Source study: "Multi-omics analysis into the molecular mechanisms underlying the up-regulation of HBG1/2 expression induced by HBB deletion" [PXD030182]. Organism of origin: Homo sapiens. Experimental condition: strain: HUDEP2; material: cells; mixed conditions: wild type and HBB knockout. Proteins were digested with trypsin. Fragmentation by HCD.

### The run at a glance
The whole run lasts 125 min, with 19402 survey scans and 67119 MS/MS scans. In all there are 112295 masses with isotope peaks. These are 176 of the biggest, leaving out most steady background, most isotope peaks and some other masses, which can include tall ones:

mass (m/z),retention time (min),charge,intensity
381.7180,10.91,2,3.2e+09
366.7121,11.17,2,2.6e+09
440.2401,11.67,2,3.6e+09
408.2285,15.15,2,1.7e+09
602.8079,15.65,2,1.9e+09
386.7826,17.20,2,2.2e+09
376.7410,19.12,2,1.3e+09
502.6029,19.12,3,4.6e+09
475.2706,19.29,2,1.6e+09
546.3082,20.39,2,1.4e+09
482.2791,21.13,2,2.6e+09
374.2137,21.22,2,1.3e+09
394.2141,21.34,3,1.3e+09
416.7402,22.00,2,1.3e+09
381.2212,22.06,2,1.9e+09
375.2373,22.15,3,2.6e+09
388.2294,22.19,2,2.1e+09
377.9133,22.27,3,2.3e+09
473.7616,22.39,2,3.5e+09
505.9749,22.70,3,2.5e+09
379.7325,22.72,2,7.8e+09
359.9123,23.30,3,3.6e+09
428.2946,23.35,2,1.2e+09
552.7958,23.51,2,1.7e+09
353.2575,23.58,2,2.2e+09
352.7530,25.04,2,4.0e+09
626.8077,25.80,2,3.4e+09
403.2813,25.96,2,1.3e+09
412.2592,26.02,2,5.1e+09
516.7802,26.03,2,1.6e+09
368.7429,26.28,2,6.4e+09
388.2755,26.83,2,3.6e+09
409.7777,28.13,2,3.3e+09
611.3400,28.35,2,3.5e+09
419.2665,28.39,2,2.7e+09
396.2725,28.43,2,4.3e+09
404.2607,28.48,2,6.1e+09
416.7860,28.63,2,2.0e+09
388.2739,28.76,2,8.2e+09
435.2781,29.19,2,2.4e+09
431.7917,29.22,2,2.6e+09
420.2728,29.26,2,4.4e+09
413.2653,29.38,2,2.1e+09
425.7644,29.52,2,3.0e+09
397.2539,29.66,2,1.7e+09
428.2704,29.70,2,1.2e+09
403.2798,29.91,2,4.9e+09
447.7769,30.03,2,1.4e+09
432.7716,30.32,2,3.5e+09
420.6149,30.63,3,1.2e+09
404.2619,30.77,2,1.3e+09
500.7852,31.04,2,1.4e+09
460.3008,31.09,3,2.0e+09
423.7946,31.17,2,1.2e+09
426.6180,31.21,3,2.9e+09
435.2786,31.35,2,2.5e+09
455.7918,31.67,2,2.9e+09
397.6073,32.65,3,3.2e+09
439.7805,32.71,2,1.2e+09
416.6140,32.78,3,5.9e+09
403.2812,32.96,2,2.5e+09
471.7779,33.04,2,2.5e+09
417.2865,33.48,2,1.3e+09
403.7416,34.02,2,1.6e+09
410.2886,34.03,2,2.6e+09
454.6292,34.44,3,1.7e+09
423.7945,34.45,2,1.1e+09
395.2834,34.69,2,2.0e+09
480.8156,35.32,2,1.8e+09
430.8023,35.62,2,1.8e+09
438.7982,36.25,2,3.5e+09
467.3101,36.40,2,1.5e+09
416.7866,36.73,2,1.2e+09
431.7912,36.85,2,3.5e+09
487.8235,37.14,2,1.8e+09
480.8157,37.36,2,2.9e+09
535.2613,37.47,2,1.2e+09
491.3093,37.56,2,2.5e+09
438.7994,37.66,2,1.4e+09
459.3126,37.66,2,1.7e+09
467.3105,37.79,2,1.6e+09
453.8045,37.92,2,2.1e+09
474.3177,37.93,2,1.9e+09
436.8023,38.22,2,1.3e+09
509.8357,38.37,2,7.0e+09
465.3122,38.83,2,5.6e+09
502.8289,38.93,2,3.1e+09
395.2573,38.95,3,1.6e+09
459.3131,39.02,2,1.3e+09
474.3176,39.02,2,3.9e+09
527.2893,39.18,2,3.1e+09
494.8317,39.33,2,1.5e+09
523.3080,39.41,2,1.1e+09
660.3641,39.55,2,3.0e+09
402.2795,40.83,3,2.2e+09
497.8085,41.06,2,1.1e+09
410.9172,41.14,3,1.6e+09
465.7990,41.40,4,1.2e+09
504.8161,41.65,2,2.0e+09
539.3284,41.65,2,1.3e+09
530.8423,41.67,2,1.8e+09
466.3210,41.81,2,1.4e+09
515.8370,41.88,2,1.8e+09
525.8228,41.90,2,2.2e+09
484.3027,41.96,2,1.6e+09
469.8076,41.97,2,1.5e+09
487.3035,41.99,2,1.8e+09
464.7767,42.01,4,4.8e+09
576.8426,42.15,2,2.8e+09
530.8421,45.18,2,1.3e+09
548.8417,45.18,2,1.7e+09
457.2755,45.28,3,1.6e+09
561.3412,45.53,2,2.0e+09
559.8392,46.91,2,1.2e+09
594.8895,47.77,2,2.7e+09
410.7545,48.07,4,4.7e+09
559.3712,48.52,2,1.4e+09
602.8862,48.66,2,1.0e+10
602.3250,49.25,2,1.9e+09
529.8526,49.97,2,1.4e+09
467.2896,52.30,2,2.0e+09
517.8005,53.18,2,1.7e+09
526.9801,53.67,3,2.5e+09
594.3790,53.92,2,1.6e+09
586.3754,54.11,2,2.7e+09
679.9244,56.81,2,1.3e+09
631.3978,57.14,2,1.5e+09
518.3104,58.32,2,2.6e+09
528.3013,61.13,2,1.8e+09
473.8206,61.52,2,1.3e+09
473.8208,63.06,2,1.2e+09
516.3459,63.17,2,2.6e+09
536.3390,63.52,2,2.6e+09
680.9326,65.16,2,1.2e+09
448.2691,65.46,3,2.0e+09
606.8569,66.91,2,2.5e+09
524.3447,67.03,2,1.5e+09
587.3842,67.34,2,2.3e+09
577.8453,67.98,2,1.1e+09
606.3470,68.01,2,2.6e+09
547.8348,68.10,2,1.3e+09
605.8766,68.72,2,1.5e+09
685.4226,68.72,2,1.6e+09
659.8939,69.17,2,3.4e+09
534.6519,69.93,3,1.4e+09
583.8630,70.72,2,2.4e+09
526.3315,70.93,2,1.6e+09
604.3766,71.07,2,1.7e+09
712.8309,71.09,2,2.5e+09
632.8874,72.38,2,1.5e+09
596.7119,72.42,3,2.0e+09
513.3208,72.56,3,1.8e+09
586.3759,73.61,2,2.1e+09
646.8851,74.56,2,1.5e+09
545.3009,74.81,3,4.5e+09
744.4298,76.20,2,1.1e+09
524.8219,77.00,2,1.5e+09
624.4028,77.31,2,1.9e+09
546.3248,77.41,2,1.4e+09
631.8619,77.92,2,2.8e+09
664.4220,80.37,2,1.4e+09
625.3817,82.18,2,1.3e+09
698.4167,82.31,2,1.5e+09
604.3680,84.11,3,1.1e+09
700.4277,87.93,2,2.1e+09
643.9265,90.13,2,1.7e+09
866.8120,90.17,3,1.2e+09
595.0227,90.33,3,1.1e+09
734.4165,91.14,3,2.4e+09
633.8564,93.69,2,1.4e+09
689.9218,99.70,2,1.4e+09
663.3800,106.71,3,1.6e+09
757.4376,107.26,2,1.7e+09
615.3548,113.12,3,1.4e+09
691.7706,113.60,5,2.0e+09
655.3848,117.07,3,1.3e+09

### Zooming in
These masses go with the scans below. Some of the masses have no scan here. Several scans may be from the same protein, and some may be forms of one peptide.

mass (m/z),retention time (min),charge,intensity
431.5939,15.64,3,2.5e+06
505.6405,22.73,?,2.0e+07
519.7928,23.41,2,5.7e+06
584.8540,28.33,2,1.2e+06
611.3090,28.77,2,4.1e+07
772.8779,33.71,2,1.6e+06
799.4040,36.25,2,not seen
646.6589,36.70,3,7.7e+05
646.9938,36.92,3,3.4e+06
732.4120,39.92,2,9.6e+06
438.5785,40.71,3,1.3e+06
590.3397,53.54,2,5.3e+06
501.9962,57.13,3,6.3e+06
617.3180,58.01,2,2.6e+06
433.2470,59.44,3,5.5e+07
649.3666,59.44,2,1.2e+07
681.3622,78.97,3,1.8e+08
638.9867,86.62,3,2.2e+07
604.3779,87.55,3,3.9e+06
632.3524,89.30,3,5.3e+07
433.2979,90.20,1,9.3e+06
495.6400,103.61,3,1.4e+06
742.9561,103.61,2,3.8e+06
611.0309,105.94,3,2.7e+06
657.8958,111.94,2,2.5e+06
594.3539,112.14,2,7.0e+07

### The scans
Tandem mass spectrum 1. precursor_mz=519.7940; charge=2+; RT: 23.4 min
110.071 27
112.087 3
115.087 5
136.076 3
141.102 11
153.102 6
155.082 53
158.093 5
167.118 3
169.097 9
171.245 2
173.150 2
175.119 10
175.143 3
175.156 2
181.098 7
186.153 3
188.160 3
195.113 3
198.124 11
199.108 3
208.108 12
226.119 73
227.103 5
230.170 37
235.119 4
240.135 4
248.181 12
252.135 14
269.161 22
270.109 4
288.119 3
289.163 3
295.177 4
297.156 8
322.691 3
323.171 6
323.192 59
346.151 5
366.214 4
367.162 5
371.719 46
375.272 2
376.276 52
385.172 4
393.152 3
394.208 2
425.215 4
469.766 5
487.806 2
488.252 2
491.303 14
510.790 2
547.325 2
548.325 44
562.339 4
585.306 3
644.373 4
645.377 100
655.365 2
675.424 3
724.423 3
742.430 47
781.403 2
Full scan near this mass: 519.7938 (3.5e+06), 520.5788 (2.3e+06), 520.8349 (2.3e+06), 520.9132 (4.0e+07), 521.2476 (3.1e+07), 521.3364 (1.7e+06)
Possible identities:
1. GPAAPPGDK(+229.16): 0.99
Source protein: ATP-binding cassette sub-family B member 10, mitochondrial (ABCB10, Q9NRK6)
Annotation:
y(4) 645.38
b(3) 226.12
y(4)^2 323.19
b(2) 155.08
y(1) 376.28
y(5) 742.43
y(5)^2 371.72
y(3) 548.33
whole tag 230.17
a(4) 269.16
int PPG 252.14
y(2) 491.30
b(3)-18 208.11
int PA-28 141.10
a(3) 198.12
int PA 169.10
b(4) 297.16
int APPG 323.17
int PPGD 367.16
a(5) 366.21
int PAA 240.14
int PGD 270.11
int PP 195.11
int PP-28 167.12
y(5)-18 724.42
b(5) 394.21
parent-18^2 510.79

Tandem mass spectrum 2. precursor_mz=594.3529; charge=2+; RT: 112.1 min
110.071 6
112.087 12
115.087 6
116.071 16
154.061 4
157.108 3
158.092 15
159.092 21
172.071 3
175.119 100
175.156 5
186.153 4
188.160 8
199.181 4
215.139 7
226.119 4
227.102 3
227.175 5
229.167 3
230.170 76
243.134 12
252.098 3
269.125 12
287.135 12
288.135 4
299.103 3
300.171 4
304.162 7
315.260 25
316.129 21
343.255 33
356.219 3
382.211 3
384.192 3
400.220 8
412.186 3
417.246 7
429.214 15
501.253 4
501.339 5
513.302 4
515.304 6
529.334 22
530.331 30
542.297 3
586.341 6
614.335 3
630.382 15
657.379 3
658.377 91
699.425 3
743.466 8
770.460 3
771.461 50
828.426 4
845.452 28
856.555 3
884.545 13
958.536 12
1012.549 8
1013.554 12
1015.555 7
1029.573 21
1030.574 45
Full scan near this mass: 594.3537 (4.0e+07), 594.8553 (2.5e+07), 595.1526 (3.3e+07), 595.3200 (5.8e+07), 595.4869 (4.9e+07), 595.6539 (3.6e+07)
Possible identities:
1. (+229.16)-LWELLER: 0.99
Source protein: ATP-binding cassette sub-family B member 10, mitochondrial (ABCB10, Q9NRK6) (or a close relative)
Annotation:
y(1) 175.12
b(3) 658.38
whole tag 230.17
b(4) 771.46
b(1) 343.26
y(4) 530.33
y(6) 845.45
a(1) 315.26
b(2) 529.33
int WE 316.13
imm W 159.09
int WEL 429.21
y(1)-17 158.09
a(3) 630.38
b(5) 884.55
int EL 243.13
imm R-17 112.09
y(2)-17 287.14
a(4) 743.47
y(3)-17 400.22
y(2) 304.16
y(3) 417.25
int EL-28 215.14
int LL 227.18
a(2) 501.34
int WE-28 288.14
int LL-28 199.18
y(4)-17 513.30
y(6)-17 828.43
int ELL 356.22
a(5) 856.56
int WELL 542.30
y(1)-18 157.11

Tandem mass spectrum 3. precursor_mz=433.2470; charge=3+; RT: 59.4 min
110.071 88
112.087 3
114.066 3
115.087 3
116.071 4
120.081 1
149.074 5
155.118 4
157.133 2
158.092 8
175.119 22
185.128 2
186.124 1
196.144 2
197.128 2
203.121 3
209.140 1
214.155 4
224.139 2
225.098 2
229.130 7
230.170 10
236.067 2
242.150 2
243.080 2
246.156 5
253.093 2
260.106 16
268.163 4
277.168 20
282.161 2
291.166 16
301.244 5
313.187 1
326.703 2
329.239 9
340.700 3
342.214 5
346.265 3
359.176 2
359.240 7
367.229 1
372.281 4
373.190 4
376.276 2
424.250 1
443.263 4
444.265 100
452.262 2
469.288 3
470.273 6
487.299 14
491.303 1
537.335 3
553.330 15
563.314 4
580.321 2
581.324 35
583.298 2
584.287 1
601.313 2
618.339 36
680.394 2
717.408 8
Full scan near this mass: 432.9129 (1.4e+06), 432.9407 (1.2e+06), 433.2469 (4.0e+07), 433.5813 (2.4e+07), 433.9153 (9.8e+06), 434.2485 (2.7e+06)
Possible identities:
1. (+229.16)-VDHVMQLAR: 0.99
Source protein: ATP-binding cassette sub-family B member 10, mitochondrial (ABCB10, Q9NRK6)
Annotation:
b(2) 444.27
imm H 110.07
y(5) 618.34
b(3) 581.32
y(1) 175.12
b(3)^2 291.17
int MQ 260.11
a(3) 553.33
y(4) 487.30
whole tag 230.17
b(1) 329.24
y(1)-17 158.09
y(6) 717.41
y(3) 359.24
y(2)-17 229.13
y(4)-17 470.27
y(2) 246.16
a(1) 301.24
y(3)-17 342.21
int MQL 373.19
b(3)-18 563.31
int QL-28 214.16
y(4)-18 469.29
imm R-17 112.09
b(4)^2 340.70
y(5)-17 601.31
int QL 242.15
int LA 185.13
b(4) 680.39
int DH 253.09
int VMQ 359.18
b(3)-18^2 282.16
int DH-28 225.10
int LA-28 157.13
int QLA 313.19

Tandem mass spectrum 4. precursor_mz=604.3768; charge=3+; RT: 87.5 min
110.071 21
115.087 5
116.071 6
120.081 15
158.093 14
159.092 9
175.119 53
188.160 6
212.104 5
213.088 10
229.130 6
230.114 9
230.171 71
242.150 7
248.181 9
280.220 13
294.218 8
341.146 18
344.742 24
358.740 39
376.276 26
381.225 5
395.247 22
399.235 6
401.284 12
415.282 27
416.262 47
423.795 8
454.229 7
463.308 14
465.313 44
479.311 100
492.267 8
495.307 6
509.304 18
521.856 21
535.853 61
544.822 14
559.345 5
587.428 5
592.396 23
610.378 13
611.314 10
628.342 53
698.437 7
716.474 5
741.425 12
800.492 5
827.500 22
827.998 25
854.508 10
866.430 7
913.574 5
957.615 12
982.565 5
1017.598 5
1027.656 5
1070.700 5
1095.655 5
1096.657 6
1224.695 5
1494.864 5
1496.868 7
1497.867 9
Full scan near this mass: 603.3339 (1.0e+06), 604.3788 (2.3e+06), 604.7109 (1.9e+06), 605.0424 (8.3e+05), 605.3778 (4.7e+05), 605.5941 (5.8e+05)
Possible identities:
1. (+229.16)-K(+229.16)ELQLIPDQLR: 0.99
Source protein: Nuclear pore complex protein Nup88 (NUP88, Q99567)
Annotation:
b(4)^2 479.31
whole tag 230.17
b(5)^2 535.85
y(1) 175.12
y(5) 628.34
y(3) 416.26
b(2)^2 358.74
b(3)^2 415.28
b(6)^2 592.40
int PDQ 341.15
y(1)-17 158.09
y(6) 741.43
b(4) 957.62
y(5)-17 611.31
int PD 213.09
y(7) 854.51
b(1)^2 294.22
int LQ 242.15
int IPDQ 454.23
b(8)^2 698.44
y(3)-17 399.24
y(9)+i 1096.66
y(10) 1224.70
y(8) 982.57
y(9) 1095.66
b(5) 1070.70
b(2) 716.47
b(1) 587.43

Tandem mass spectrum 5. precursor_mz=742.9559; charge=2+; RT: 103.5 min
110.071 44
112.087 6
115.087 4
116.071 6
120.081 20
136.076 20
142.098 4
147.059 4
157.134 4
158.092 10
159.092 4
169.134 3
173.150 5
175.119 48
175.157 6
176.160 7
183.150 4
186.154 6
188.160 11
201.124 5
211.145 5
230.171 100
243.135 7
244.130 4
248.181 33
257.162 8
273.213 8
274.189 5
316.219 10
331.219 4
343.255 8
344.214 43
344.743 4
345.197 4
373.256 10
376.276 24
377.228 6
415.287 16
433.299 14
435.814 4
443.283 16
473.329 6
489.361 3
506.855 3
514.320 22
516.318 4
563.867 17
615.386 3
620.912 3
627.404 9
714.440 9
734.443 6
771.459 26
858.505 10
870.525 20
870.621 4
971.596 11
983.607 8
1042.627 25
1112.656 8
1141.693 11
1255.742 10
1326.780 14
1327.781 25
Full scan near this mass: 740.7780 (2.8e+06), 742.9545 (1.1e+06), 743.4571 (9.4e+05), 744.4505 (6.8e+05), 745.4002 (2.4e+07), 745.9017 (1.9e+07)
Possible identities:
1. (+229.16)-NVALSGVLEVVR: 0.99
Source protein: E3 ubiquitin-protein ligase TRIM65 (TRIM65, Q6PJ69)
Annotation:
whole tag 230.17
y(1) 175.12
b(1) 344.21
b(6) 771.46
y(10) 1042.63
b(3) 514.32
b(7) 870.53
a(2) 415.29
b(2) 443.28
y(9) 971.60
y(11) 1141.69
y(3) 373.26
y(8) 858.51
y(1)-17 158.09
a(1) 316.22
b(4) 627.40
b(5) 714.44
y(2)-17 257.16
b(9) 1112.66
b(8) 983.61
int LE 243.14
imm R-17 112.09
parent-17^2 734.44
int LS 201.12
y(2) 274.19
int SGV 244.13
y(5) 615.39

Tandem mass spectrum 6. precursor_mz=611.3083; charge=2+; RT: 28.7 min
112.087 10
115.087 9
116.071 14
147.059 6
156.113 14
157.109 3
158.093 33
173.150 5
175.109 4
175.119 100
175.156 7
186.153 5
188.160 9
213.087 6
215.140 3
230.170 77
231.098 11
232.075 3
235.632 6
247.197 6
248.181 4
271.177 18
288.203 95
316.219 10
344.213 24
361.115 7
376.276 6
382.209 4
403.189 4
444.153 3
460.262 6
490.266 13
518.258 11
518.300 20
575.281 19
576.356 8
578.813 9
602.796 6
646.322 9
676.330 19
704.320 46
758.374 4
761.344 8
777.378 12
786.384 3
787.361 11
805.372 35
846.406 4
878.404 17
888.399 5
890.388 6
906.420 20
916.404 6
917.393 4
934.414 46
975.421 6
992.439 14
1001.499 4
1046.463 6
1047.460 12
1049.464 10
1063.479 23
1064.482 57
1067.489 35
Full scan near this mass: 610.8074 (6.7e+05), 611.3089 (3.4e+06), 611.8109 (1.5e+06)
Possible identities:
1. [+229.1629]-NC[+71.0371]GETELR: 0.90
Source protein: DAZ-associated protein 1 (DAZAP1, Q96EP5)
Annotation:
y(1) 175.12
y(2) 288.20
whole tag 230.17
b(4) 704.32
b(6) 934.41
b(5) 805.37
y(1)-17 158.09
b(1) 344.21
a(6) 906.42
b(3) 575.28
a(4) 676.33
y(2)-17 271.18
y(7) 878.40
a(2) 490.27
a(5) 777.38
b(5)-18 787.36
b(2) 518.26
int ET 231.10
a(1) 316.22
imm R-17 112.09
int C[+71.0371]GE 361.12
b(6)-18 916.40
parent-17^2 602.80
int ET-18 213.09
b(6)-17 917.39
y(1)-18 157.11
int C[+71.0371]G 232.08

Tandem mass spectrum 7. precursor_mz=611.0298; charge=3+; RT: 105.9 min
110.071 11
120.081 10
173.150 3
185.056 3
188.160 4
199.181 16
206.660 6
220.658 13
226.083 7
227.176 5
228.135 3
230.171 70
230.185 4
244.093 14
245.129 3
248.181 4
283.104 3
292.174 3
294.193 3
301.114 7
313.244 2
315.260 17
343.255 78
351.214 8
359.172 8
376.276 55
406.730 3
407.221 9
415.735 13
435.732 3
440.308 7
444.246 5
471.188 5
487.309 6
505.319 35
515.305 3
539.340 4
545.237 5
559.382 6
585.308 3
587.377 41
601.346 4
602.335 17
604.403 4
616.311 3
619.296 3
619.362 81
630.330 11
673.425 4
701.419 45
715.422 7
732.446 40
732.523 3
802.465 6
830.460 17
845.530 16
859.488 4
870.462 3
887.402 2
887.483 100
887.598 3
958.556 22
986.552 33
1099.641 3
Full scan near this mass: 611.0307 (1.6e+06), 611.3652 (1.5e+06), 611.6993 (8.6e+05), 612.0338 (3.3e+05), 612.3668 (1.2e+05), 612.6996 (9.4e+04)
Possible identities:
1. (+229.16)-LPFNEGVILNEK(+229.16): 0.99
Source protein: ATP-binding cassette sub-family B member 10, mitochondrial (ABCB10, Q9NRK6)
Annotation:
b(6) 887.48
y(3) 619.36
b(1) 343.26
whole tag 230.17
y(1) 376.28
b(4) 701.42
b(3) 587.38
y(4) 732.45
y(2) 505.32
b(7) 986.55
a(7) 958.56
b(5) 830.46
a(1) 315.26
y(3)-17 602.34
y(5) 845.53
int IL-28 199.18
int NE 244.09
imm F 120.08
int PFN 359.17
b(2) 440.31
int NEG 301.11
y(4)-17 715.42
int NE-18 226.08
a(3) 559.38
y(2)-18 487.31
a(5) 802.47
int PFNEG 545.24
int IL 227.18
a(6) 859.49
y(3)-18 601.35
a(4) 673.43
b(8) 1099.64
b(6)-17 870.46
int PF 245.13
int LN 228.14
int NEG-18 283.10

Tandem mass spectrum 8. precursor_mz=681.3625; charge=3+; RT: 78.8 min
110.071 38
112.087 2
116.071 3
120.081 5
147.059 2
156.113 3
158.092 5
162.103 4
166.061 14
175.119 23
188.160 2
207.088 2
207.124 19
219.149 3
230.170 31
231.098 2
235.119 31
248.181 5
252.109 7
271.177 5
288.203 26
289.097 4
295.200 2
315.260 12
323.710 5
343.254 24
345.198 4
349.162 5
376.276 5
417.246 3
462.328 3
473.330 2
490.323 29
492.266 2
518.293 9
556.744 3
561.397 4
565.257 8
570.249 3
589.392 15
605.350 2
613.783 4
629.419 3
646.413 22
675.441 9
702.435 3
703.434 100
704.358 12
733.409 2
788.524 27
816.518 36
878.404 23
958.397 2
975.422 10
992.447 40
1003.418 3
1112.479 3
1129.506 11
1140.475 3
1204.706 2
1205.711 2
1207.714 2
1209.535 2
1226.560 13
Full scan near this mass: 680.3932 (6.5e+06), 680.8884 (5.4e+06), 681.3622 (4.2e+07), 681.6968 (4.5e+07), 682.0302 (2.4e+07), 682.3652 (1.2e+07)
Relative to scan 6, the neutral mass is about 820.46 Da heavier. Shared peaks include scan 6's y(1), y(2) and y(7).
Possible identities:
1. [+229.1629]-IFVGGIPHNC[+71.0371]GETELR: 0.90
Source protein: DAZ-associated protein 1 (DAZAP1, Q96EP5)
Annotation:
b(5) 703.43
y(8) 992.45
imm H 110.07
b(6) 816.52
whole tag 230.17
int PH 235.12
b(2) 490.32
a(6) 788.52
y(2) 288.20
b(1) 343.25
y(1) 175.12
y(7) 878.40
b(4) 646.41
int PH-28 207.12
b(3) 589.39
y(10) 1226.56
a(1) 315.26
y(6) 704.36
y(9) 1129.51
y(8)-17 975.42
y(4) 518.29
a(5) 675.44
y(9)^2 565.26
int HN 252.11
y(1)-17 158.09
imm F 120.08
int PHN 349.16
y(2)-17 271.18
a(3) 561.40
y(10)^2 613.78
int NC[+71.0371] 289.10
a(2) 462.33
y(9)-17^2 556.74
y(9)-17 1112.48
y(3) 417.25
y(10)-17 1209.54
int ET 231.10
imm R-17 112.09

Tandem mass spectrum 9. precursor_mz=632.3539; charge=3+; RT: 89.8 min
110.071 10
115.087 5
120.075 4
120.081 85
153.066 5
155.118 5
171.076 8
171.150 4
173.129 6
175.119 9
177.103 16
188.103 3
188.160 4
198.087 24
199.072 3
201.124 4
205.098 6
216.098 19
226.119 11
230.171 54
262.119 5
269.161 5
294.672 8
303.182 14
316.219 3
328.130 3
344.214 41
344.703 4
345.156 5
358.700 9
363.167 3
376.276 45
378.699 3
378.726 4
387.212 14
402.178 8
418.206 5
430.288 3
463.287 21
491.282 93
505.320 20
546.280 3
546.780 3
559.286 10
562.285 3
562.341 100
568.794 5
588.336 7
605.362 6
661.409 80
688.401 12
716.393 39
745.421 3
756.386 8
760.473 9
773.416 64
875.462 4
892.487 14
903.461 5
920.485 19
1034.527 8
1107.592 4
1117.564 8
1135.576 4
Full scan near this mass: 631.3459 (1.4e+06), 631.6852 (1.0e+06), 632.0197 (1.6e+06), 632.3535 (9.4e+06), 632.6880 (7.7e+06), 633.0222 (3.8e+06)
Possible identities:
1. (+229.16)-NFPQGFNTVVGEK(+229.16): 0.99
Source protein: ATP-binding cassette sub-family B member 10, mitochondrial (ABCB10, Q9NRK6)
Annotation:
y(3) 562.34
b(2) 491.28
imm F 120.08
y(4) 661.41
b(5) 773.42
whole tag 230.17
y(1) 376.28
b(1) 344.21
b(4) 716.39
int NT-18 198.09
a(2) 463.29
y(2) 505.32
b(6) 920.49
int NT 216.10
int GF-28 177.10
a(6) 892.49
a(4) 688.40
int PQ 226.12
y(5) 760.47
b(5)-17 756.39
b(7) 1034.53
b(8)-18 1117.56
b(3) 588.34
int TV-28 173.13
int GF 205.10
int FN 262.12
b(6)-17 903.46
int FNT-18 345.16
b(8) 1135.58
int TV 201.12
int FNT 363.17
int NT-28 188.10
a(5) 745.42
a(1) 316.22

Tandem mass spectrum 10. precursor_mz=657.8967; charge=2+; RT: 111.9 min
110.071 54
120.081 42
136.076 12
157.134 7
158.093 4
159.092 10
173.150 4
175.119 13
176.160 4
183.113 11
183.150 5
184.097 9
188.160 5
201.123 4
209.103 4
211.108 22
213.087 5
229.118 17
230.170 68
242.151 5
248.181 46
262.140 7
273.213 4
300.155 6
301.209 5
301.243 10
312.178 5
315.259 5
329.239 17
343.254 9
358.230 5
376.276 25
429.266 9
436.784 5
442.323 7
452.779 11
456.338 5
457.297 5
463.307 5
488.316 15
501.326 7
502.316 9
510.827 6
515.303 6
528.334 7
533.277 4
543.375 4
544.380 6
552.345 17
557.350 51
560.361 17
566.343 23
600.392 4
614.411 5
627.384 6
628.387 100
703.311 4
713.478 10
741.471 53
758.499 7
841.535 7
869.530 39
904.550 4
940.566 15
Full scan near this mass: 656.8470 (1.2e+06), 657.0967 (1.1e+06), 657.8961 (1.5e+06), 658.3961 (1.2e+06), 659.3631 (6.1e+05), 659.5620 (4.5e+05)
Possible identities: unassigned

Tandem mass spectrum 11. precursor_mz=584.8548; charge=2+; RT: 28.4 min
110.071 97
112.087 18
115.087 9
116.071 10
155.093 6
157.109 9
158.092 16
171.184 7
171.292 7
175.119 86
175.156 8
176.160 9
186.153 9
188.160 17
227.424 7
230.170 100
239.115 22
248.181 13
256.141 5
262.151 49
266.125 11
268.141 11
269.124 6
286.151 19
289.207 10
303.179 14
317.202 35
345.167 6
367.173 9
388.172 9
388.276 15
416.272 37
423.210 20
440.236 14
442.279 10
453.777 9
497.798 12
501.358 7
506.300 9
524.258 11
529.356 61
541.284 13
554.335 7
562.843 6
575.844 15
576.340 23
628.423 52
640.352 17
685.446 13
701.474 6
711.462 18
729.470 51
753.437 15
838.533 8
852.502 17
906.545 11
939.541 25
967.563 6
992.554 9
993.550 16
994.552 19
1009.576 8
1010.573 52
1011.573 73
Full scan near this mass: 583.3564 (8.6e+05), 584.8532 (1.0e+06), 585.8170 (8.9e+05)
Possible identities:
1. (+229.16)-SVLVTHQR: 0.98
Source protein: Zinc finger protein 316 (ZNF316, A6NFI3) (or a close relative)
Annotation:
whole tag 230.17
imm H 110.07
y(1) 175.12
b(3) 529.36
b(4) 628.42
b(5) 729.47
b(2) 416.27
b(1) 317.20
parent-17^2 576.34
int TH 239.12
y(3)-17 423.21
y(2)-17 286.15
imm R-17 112.09
b(5)-18 711.46
y(7) 852.50
y(5) 640.35
y(1)-17 158.09
parent-18^2 575.84
a(2) 388.28
y(6) 753.44
y(3) 440.24
y(2) 303.18
y(4) 541.28
b(7)^2 497.80
int HQ 266.13
y(4)-17 524.26
a(1) 289.21
int THQ 367.17
y(1)-18 157.11
a(3) 501.36
a(5) 701.47

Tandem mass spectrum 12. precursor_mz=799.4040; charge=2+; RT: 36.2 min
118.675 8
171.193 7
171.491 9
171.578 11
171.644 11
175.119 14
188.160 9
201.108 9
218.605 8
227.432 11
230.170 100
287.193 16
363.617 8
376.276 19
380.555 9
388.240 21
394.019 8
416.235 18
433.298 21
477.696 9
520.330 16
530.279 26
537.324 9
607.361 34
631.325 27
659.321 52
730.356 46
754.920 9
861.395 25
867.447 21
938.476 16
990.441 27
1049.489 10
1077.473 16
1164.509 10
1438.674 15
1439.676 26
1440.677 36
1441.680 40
Possible identities:
1. (+229.16)-GENEAMESSGK(+229.16) via the M+1 peak: 0.99
Source protein: CCR4-NOT transcription complex subunit 10 (CNOT10, Q9H9A5)
Annotation:
whole tag 230.17
b(4) 659.32
b(5) 730.36
y(4) 607.36
a(4) 631.33
b(7) 990.44
b(3) 530.28
b(6) 861.40
y(2) 433.30
a(2) 388.24
y(6) 867.45
y(1) 376.28
b(2) 416.24
b(1) 287.19
y(3) 520.33
y(7) 938.48
b(8) 1077.47
b(9) 1164.51

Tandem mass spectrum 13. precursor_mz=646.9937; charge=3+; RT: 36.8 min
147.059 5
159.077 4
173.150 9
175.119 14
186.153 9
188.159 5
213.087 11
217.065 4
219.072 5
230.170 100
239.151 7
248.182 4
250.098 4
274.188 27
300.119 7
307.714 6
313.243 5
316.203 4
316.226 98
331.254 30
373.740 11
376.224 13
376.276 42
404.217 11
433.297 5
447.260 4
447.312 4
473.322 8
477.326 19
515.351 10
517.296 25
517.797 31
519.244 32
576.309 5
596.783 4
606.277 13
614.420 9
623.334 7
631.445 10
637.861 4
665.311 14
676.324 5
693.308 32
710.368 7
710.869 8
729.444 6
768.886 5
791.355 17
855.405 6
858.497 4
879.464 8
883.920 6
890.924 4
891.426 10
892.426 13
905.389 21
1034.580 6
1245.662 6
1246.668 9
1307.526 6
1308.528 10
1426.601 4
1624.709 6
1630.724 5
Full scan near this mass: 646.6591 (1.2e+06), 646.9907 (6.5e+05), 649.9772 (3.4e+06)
Possible identities:
1. [+229.1629]-C[+71.0371]DSSPDSAEDVRK[+229.1629] via the M+1 peak: 0.90
Source protein: Alpha-2-HS-glycoprotein (AHSG, P12763, Bos taurus), a common contaminant
Annotation:
whole tag 230.17
y(3)^2 316.23
y(1) 376.28
b(4) 693.31
b(2) 519.24
y(7)^2+i 517.80
y(7)^2 517.30
b(6) 905.39
a(4) 665.31
a(1) 376.22
b(3) 606.28
int PD 213.09
y(4)^2 373.74
b(1) 404.22
y(2)-17 515.35
b(10)+i 1308.53
y(3) 631.45
y(3)-17 614.42
y(9)+i 1246.67
y(11)^2+i 710.87
y(11)^2 710.37
int SPD 300.12
y(9)^2 623.33
y(4)-17 729.44
y(3)-17^2 307.71
b(10) 1307.53
y(9) 1245.66
y(5)-17 858.50
int SA 159.08

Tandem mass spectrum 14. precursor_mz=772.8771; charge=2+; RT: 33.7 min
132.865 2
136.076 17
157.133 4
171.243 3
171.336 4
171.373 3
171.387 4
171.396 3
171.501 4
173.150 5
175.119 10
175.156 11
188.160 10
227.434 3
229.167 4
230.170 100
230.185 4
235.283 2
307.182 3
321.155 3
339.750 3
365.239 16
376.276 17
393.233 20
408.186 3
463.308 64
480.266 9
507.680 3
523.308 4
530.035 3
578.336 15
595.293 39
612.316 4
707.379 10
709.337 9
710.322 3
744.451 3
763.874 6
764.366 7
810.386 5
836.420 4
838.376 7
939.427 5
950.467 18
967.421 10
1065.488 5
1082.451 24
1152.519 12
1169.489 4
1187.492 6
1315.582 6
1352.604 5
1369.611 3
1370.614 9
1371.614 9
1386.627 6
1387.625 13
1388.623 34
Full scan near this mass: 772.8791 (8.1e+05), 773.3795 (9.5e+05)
Possible identities:
1. (+229.16)-YSDNEEDSK(+229.16): 0.99
Source protein: Lamina-associated polypeptide 2, isoforms beta/gamma (TMPO, P42167)
Annotation:
whole tag 230.17
y(2) 463.31
b(3) 595.29
b(7) 1082.45
b(1) 393.23
y(6) 950.47
imm Y 136.08
y(1) 376.28
a(1) 365.24
y(3) 578.34
y(8) 1152.52
b(6) 967.42
y(4) 707.38
b(4) 709.34
b(2) 480.27
b(5) 838.38
parent-17^2 764.37
parent-18^2 763.87
y(7) 1065.49
a(5) 810.39
a(6) 939.43
y(5) 836.42
b(8) 1169.49

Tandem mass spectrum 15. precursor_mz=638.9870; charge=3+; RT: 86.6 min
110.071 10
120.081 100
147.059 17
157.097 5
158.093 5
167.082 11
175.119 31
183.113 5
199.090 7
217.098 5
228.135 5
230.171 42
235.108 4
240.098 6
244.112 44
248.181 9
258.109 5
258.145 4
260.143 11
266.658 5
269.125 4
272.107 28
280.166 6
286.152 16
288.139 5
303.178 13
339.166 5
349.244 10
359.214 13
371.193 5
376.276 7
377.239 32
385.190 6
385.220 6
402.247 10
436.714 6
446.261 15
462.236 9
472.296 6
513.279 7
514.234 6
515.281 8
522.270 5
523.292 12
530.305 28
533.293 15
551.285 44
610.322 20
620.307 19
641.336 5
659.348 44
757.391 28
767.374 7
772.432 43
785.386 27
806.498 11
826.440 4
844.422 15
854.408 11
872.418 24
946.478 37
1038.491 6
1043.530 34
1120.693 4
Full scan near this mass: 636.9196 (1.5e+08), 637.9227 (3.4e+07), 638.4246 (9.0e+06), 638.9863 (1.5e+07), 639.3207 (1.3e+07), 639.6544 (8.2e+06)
Possible identities:
1. [+229.1629]-FC[+71.0371]SFSPC[+71.0371]IEQVQR: 0.90
Source protein: tRNA (adenine(58)-N(1))-methyltransferase catalytic subunit TRMT61A (TRMT61A, Q96FX7)
Annotation:
imm F 120.08
int PC[+71.0371]-28 244.11
b(2) 551.29
y(5) 659.35
y(6) 772.43
whole tag 230.17
y(7) 946.48
y(8) 1043.53
b(1) 377.24
y(1) 175.12
a(4) 757.39
int PC[+71.0371] 272.11
y(4) 530.31
b(4) 785.39
b(5) 872.42
a(3) 610.32
b(3)-18 620.31
y(2)-17 286.15
a(5) 844.42
y(2) 303.18
a(2) 523.29
int C[+71.0371]I-28 260.14
b(5)-18 854.41
y(3) 402.25
a(1) 349.24
y(4)-17 513.28
b(4)-18 767.37
y(3)-17 385.22
int PC[+71.0371]IE 514.23
int PC[+71.0371]I 385.19
int EQ-18 240.10
int QV 228.14
y(1)-17 158.09
int EQ 258.11
y(5)-18 641.34
y(8)^2 522.27
int C[+71.0371]I 288.14
int SF-18 217.10
int IEQ 371.19
int SF 235.11

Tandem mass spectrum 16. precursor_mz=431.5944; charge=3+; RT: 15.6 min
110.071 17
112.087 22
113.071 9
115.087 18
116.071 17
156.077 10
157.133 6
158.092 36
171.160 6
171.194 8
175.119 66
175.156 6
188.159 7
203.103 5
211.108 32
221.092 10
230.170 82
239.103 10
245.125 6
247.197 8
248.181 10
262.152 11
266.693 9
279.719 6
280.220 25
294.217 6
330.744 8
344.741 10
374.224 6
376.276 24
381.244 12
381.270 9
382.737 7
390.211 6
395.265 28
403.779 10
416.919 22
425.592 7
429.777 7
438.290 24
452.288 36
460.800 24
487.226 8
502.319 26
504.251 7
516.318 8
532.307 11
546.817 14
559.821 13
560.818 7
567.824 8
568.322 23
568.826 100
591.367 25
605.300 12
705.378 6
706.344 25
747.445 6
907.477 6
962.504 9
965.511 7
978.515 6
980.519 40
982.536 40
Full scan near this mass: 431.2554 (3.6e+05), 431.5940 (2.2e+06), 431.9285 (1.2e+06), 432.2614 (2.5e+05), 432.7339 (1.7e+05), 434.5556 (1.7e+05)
Possible identities:
1. (+229.16)-K(+229.16)TTNQSR: 0.99
Source protein: DAZ-associated protein 1 (DAZAP1, Q96EP5)
Annotation:
whole tag 230.17
y(1) 175.12
b(4)^2 452.29
y(1)-17 158.09
b(3)^2 395.27
y(6) 706.34
imm R-17 112.09
y(5) 605.30
y(2) 262.15
b(2)^2 344.74
b(5)^2 516.32
y(4)-17 487.23
y(4) 504.25
parent-18^3 425.59
y(3) 390.21
b(1)^2 294.22
y(2)-17 245.13

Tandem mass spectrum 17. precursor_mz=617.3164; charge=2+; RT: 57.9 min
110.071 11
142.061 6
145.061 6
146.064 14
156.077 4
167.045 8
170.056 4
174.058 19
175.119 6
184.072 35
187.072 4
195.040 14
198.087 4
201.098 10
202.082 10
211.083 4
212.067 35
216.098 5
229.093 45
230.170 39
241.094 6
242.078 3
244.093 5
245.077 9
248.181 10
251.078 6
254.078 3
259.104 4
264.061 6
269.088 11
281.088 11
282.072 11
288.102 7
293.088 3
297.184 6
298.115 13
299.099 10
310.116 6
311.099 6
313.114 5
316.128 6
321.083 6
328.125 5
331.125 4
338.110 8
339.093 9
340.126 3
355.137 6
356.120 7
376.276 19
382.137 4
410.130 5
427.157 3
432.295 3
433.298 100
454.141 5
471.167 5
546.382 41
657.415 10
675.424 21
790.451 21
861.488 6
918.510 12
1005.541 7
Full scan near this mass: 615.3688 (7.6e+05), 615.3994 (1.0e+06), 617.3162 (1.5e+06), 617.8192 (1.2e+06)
Possible identities:
1. NNSGADEIGK(+229.16): 0.99
Source protein: DAZ-associated protein 1 (DAZAP1, Q96EP5)
Annotation:
y(2) 433.30
b(2) 229.09
y(3) 546.38
whole tag 230.17
int NS-18 184.07
b(2)-17 212.07
y(4) 675.42
y(5) 790.45
y(1) 376.28
b(3)-18 298.12
y(7) 918.51
y(4)-18 657.42
b(3)-17 299.10
int NS 202.08
a(2) 201.10
int DE 245.08
y(8) 1005.54
b(4)-17 356.12
b(4)-18 355.14
y(6) 861.49
int SG 145.06
int NSG-18 241.09
b(3) 316.13
int GAD 244.09
int SGA 216.10
int SGAD 331.13
int NSG 259.10
b(2)-18 211.08
int AD 187.07
int SGA-18 198.09
b(5)-17 427.16

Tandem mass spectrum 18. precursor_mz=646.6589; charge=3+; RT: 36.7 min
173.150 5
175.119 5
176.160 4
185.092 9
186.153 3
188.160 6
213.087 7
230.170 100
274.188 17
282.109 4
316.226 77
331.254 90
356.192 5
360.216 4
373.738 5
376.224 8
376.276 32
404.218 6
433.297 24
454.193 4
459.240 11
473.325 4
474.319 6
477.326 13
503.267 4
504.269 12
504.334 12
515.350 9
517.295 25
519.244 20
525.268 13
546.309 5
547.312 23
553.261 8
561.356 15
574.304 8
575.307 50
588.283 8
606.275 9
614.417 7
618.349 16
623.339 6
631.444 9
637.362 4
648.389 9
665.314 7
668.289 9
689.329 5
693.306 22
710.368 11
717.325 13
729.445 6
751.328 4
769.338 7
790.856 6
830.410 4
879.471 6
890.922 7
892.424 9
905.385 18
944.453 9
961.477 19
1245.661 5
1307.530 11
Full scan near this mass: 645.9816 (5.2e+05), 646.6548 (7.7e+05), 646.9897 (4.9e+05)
Possible identities:
1. [+229.1629]-C[+71.0371]DSSPDSAEDVRK[+229.1629]: 0.90
Source protein: Alpha-2-HS-glycoprotein (AHSG, P12763, Bos taurus), a common contaminant
Annotation:
whole tag 230.17
y(3)^2 316.23
y(1) 376.28
y(7)^2 517.30
b(4) 693.31
b(2) 519.24
b(6) 905.39
b(10) 1307.53
y(11)^2 710.37
b(3) 606.28
y(3) 631.44
y(2)-17 515.35
a(1) 376.22
y(3)-17 614.42
a(4) 665.31
y(4)-17 729.45
y(9)^2 623.34
b(1) 404.22
y(4)^2 373.74
y(9) 1245.66

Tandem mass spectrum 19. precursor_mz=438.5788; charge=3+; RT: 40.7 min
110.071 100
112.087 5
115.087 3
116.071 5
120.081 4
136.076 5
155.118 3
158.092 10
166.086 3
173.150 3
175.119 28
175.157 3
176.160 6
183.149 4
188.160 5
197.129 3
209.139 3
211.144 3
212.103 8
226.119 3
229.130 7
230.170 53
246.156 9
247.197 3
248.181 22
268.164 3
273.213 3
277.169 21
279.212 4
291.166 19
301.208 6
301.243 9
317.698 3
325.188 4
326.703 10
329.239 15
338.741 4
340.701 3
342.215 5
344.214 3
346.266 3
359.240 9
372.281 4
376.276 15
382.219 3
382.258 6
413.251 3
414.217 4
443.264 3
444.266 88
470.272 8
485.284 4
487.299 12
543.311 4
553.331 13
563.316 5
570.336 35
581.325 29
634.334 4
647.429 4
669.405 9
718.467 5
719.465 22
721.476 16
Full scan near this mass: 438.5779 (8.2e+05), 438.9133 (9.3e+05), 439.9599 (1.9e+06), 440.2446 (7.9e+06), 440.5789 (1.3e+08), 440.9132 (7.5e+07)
Compared with scan 3, the neutral mass is about 16.00 Da heavier. The peaks in common include that scan's b(2), b(3), b(3)^2, b(4)^2, y(1), y(2), y(3) and y(4). Shifted by that mass: scan 3's y(5) to 634.33.
Possible identities:
1. (+229.16)-VDHVM(+15.99)QLAR: 0.99
Source protein: ATP-binding cassette sub-family B member 10, mitochondrial (ABCB10, Q9NRK6)
Annotation:
imm H 110.07
b(2) 444.27
whole tag 230.17
y(5)-64 570.34
b(3) 581.33
y(1) 175.12
b(3)^2 291.17
b(1) 329.24
a(3) 553.33
y(4) 487.30
y(1)-17 158.09
y(6)-64 669.41
y(3) 359.24
y(2) 246.16
a(1) 301.24
y(4)-17 470.27
y(2)-17 229.13
y(3)-17 342.22
imm R-17 112.09
b(3)-18 563.32
y(5) 634.33
b(5)^2 414.22
b(4)^2 340.70

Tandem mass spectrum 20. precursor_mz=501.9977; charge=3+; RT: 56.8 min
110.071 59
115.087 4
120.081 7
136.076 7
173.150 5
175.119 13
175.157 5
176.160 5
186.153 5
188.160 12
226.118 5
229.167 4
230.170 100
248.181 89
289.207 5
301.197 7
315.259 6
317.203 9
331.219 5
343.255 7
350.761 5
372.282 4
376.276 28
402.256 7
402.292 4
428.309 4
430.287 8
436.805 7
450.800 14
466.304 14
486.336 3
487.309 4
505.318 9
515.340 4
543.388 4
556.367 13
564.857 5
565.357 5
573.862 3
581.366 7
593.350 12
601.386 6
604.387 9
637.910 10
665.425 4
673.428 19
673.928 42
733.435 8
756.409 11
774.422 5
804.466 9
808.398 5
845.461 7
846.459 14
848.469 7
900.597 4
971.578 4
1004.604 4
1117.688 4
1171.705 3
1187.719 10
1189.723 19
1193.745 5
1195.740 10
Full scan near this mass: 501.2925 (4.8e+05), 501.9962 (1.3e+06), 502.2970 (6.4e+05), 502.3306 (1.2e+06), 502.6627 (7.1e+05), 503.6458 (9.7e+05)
Possible identities:
1. (+229.16)-LK(+229.16)AEVEK(+229.16): 0.99
Source protein: Calcium load-activated calcium channel (TMCO1, Q9UM00) (or a close relative)
Annotation:
whole tag 230.17
y(1) 376.28
b(4)^2 450.80
y(3) 604.39
y(5) 804.47
y(2) 505.32
y(4) 733.44
b(1) 343.26
y(6)^2 581.37
a(1) 315.26
b(6)^2+i 565.36
b(6)^2 564.86
b(2)^2 350.76
y(2)-18 487.31
b(4) 900.60

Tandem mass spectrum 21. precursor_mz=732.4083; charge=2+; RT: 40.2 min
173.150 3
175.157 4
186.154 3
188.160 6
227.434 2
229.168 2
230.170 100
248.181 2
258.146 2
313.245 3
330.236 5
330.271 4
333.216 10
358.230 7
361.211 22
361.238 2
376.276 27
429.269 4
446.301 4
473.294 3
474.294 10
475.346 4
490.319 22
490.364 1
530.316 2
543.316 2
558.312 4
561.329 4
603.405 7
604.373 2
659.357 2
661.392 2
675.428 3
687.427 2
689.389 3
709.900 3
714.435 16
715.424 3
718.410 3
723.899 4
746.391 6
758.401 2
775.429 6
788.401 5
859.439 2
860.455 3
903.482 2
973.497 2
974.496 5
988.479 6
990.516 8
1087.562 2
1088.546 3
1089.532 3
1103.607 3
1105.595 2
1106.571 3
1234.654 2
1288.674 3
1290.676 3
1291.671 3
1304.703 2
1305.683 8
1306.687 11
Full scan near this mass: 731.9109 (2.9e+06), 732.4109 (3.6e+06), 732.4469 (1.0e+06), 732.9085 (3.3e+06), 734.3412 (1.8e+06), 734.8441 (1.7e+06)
Possible identities:
1. (+229.16)-MISQGNNNK(+229.16): 0.99
Source protein: CCR4-NOT transcription complex subunit 10 (CNOT10, Q9H9A5)
Annotation:
whole tag 230.17
y(1) 376.28
y(2) 490.32
b(1) 361.21
a(1) 333.22
b(2) 474.29
y(7) 990.52
y(5) 775.43
b(7) 974.50
a(2) 446.30
b(3) 561.33
parent-17^2 723.90
b(8) 1088.55
b(6) 860.46
b(4) 689.39
y(4) 718.41
y(8) 1103.61
y(2)-17 473.29
a(4) 661.39
y(3) 604.37
y(7)-17 973.50
y(6) 903.48
b(3)-18 543.32
y(5)-17 758.40

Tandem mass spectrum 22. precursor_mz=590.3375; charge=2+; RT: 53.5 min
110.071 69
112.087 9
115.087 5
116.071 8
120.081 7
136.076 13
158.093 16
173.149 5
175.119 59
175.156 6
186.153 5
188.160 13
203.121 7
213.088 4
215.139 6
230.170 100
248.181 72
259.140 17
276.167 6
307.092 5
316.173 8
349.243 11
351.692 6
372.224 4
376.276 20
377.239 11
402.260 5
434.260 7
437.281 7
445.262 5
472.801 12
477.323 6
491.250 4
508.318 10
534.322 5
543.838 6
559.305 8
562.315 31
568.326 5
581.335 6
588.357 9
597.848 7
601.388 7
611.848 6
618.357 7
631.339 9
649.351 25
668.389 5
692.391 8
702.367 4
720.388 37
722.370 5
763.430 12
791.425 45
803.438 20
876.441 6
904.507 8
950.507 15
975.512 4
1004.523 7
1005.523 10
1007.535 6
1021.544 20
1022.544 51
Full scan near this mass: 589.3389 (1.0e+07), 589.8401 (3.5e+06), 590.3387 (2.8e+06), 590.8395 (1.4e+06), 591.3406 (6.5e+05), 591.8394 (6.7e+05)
Possible identities:
1. (+229.16)-FGQSAALTR: 0.99
Source protein: Zinc finger protein 316 (ZNF316, A6NFI3)
Annotation:
whole tag 230.17
y(1) 175.12
b(6) 791.43
b(5) 720.39
b(3) 562.32
b(4) 649.35
y(8) 803.44
y(2)-17 259.14
y(1)-17 158.09
a(6) 763.43
a(1) 349.24
b(1) 377.24
b(4)-18 631.34
imm R-17 112.09
a(5) 692.39
b(7) 904.51
imm F 120.08
b(2) 434.26
y(6) 618.36
parent-18^2 581.34
y(2) 276.17
a(3) 534.32
y(3)-17 372.22

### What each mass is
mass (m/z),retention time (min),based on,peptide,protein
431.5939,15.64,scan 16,(+229.16)-K(+229.16)TTNQSR,DAZAP1
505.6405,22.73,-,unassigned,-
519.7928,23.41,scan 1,GPAAPPGDK(+229.16),ABCB10
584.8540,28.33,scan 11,(+229.16)-SVLVTHQR,ZNF316 (or a close relative)
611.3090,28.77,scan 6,[+229.1629]-NC[+71.0371]GETELR,DAZAP1
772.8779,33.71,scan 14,(+229.16)-YSDNEEDSK(+229.16),TMPO
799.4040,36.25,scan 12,(+229.16)-GENEAMESSGK(+229.16) via the M+1 peak,CNOT10
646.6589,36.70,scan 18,[+229.1629]-C[+71.0371]DSSPDSAEDVRK[+229.1629],"AHSG of Bos taurus, a contaminant"
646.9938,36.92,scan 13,[+229.1629]-C[+71.0371]DSSPDSAEDVRK[+229.1629] via the M+1 peak,"AHSG of Bos taurus, a contaminant"
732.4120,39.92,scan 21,(+229.16)-MISQGNNNK(+229.16),CNOT10
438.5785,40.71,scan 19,(+229.16)-VDHVM(+15.99)QLAR,ABCB10
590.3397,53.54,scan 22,(+229.16)-FGQSAALTR,ZNF316
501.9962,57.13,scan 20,(+229.16)-LK(+229.16)AEVEK(+229.16),TMCO1 (or a close relative)
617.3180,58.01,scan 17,NNSGADEIGK(+229.16),DAZAP1
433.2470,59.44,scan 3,(+229.16)-VDHVMQLAR,ABCB10
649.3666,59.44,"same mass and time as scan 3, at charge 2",(+229.16)-VDHVMQLAR,ABCB10
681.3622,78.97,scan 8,[+229.1629]-IFVGGIPHNC[+71.0371]GETELR,DAZAP1
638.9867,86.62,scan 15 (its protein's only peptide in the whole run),[+229.1629]-FC[+71.0371]SFSPC[+71.0371]IEQVQR,TRMT61A (rests on one peptide)
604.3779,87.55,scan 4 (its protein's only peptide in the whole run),(+229.16)-K(+229.16)ELQLIPDQLR,NUP88 (rests on one peptide)
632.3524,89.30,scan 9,(+229.16)-NFPQGFNTVVGEK(+229.16),ABCB10
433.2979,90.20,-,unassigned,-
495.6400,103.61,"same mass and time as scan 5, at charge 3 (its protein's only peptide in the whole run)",(+229.16)-NVALSGVLEVVR,TRIM65 (rests on one peptide)
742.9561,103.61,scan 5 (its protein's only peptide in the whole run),(+229.16)-NVALSGVLEVVR,TRIM65 (rests on one peptide)
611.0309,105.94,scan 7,(+229.16)-LPFNEGVILNEK(+229.16),ABCB10
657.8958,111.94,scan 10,unassigned,-
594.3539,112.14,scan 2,(+229.16)-LWELLER,ABCB10 (or a close relative)

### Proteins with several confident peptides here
- Scans 1, 2, 3, 7, 9 and 19: 5 peptides of ATP-binding cassette sub-family B member 10, mitochondrial (ABCB10, Q9NRK6). These scans cover residues 136-144, 381-389, 465-471, 475-486 and 618-630 of its 738 residues. 1 of the peptides could also come from a close relative.
- Scans 6, 8, 16 and 17: 4 peptides of DAZ-associated protein 1 (DAZAP1, Q96EP5). These scans cover residues 2-11, 45-51 and 115-130 of its 407 residues.
- Scans 11 and 22: 2 peptides of Zinc finger protein 316 (ZNF316, A6NFI3). These scans cover residues 812-820 and 900-907 of its 1004 residues. 1 of the peptides could also come from a close relative.
- Scans 12 and 21: 2 peptides of CCR4-NOT transcription complex subunit 10 (CNOT10, Q9H9A5). These scans cover residues 178-186 and 618-628 of its 744 residues.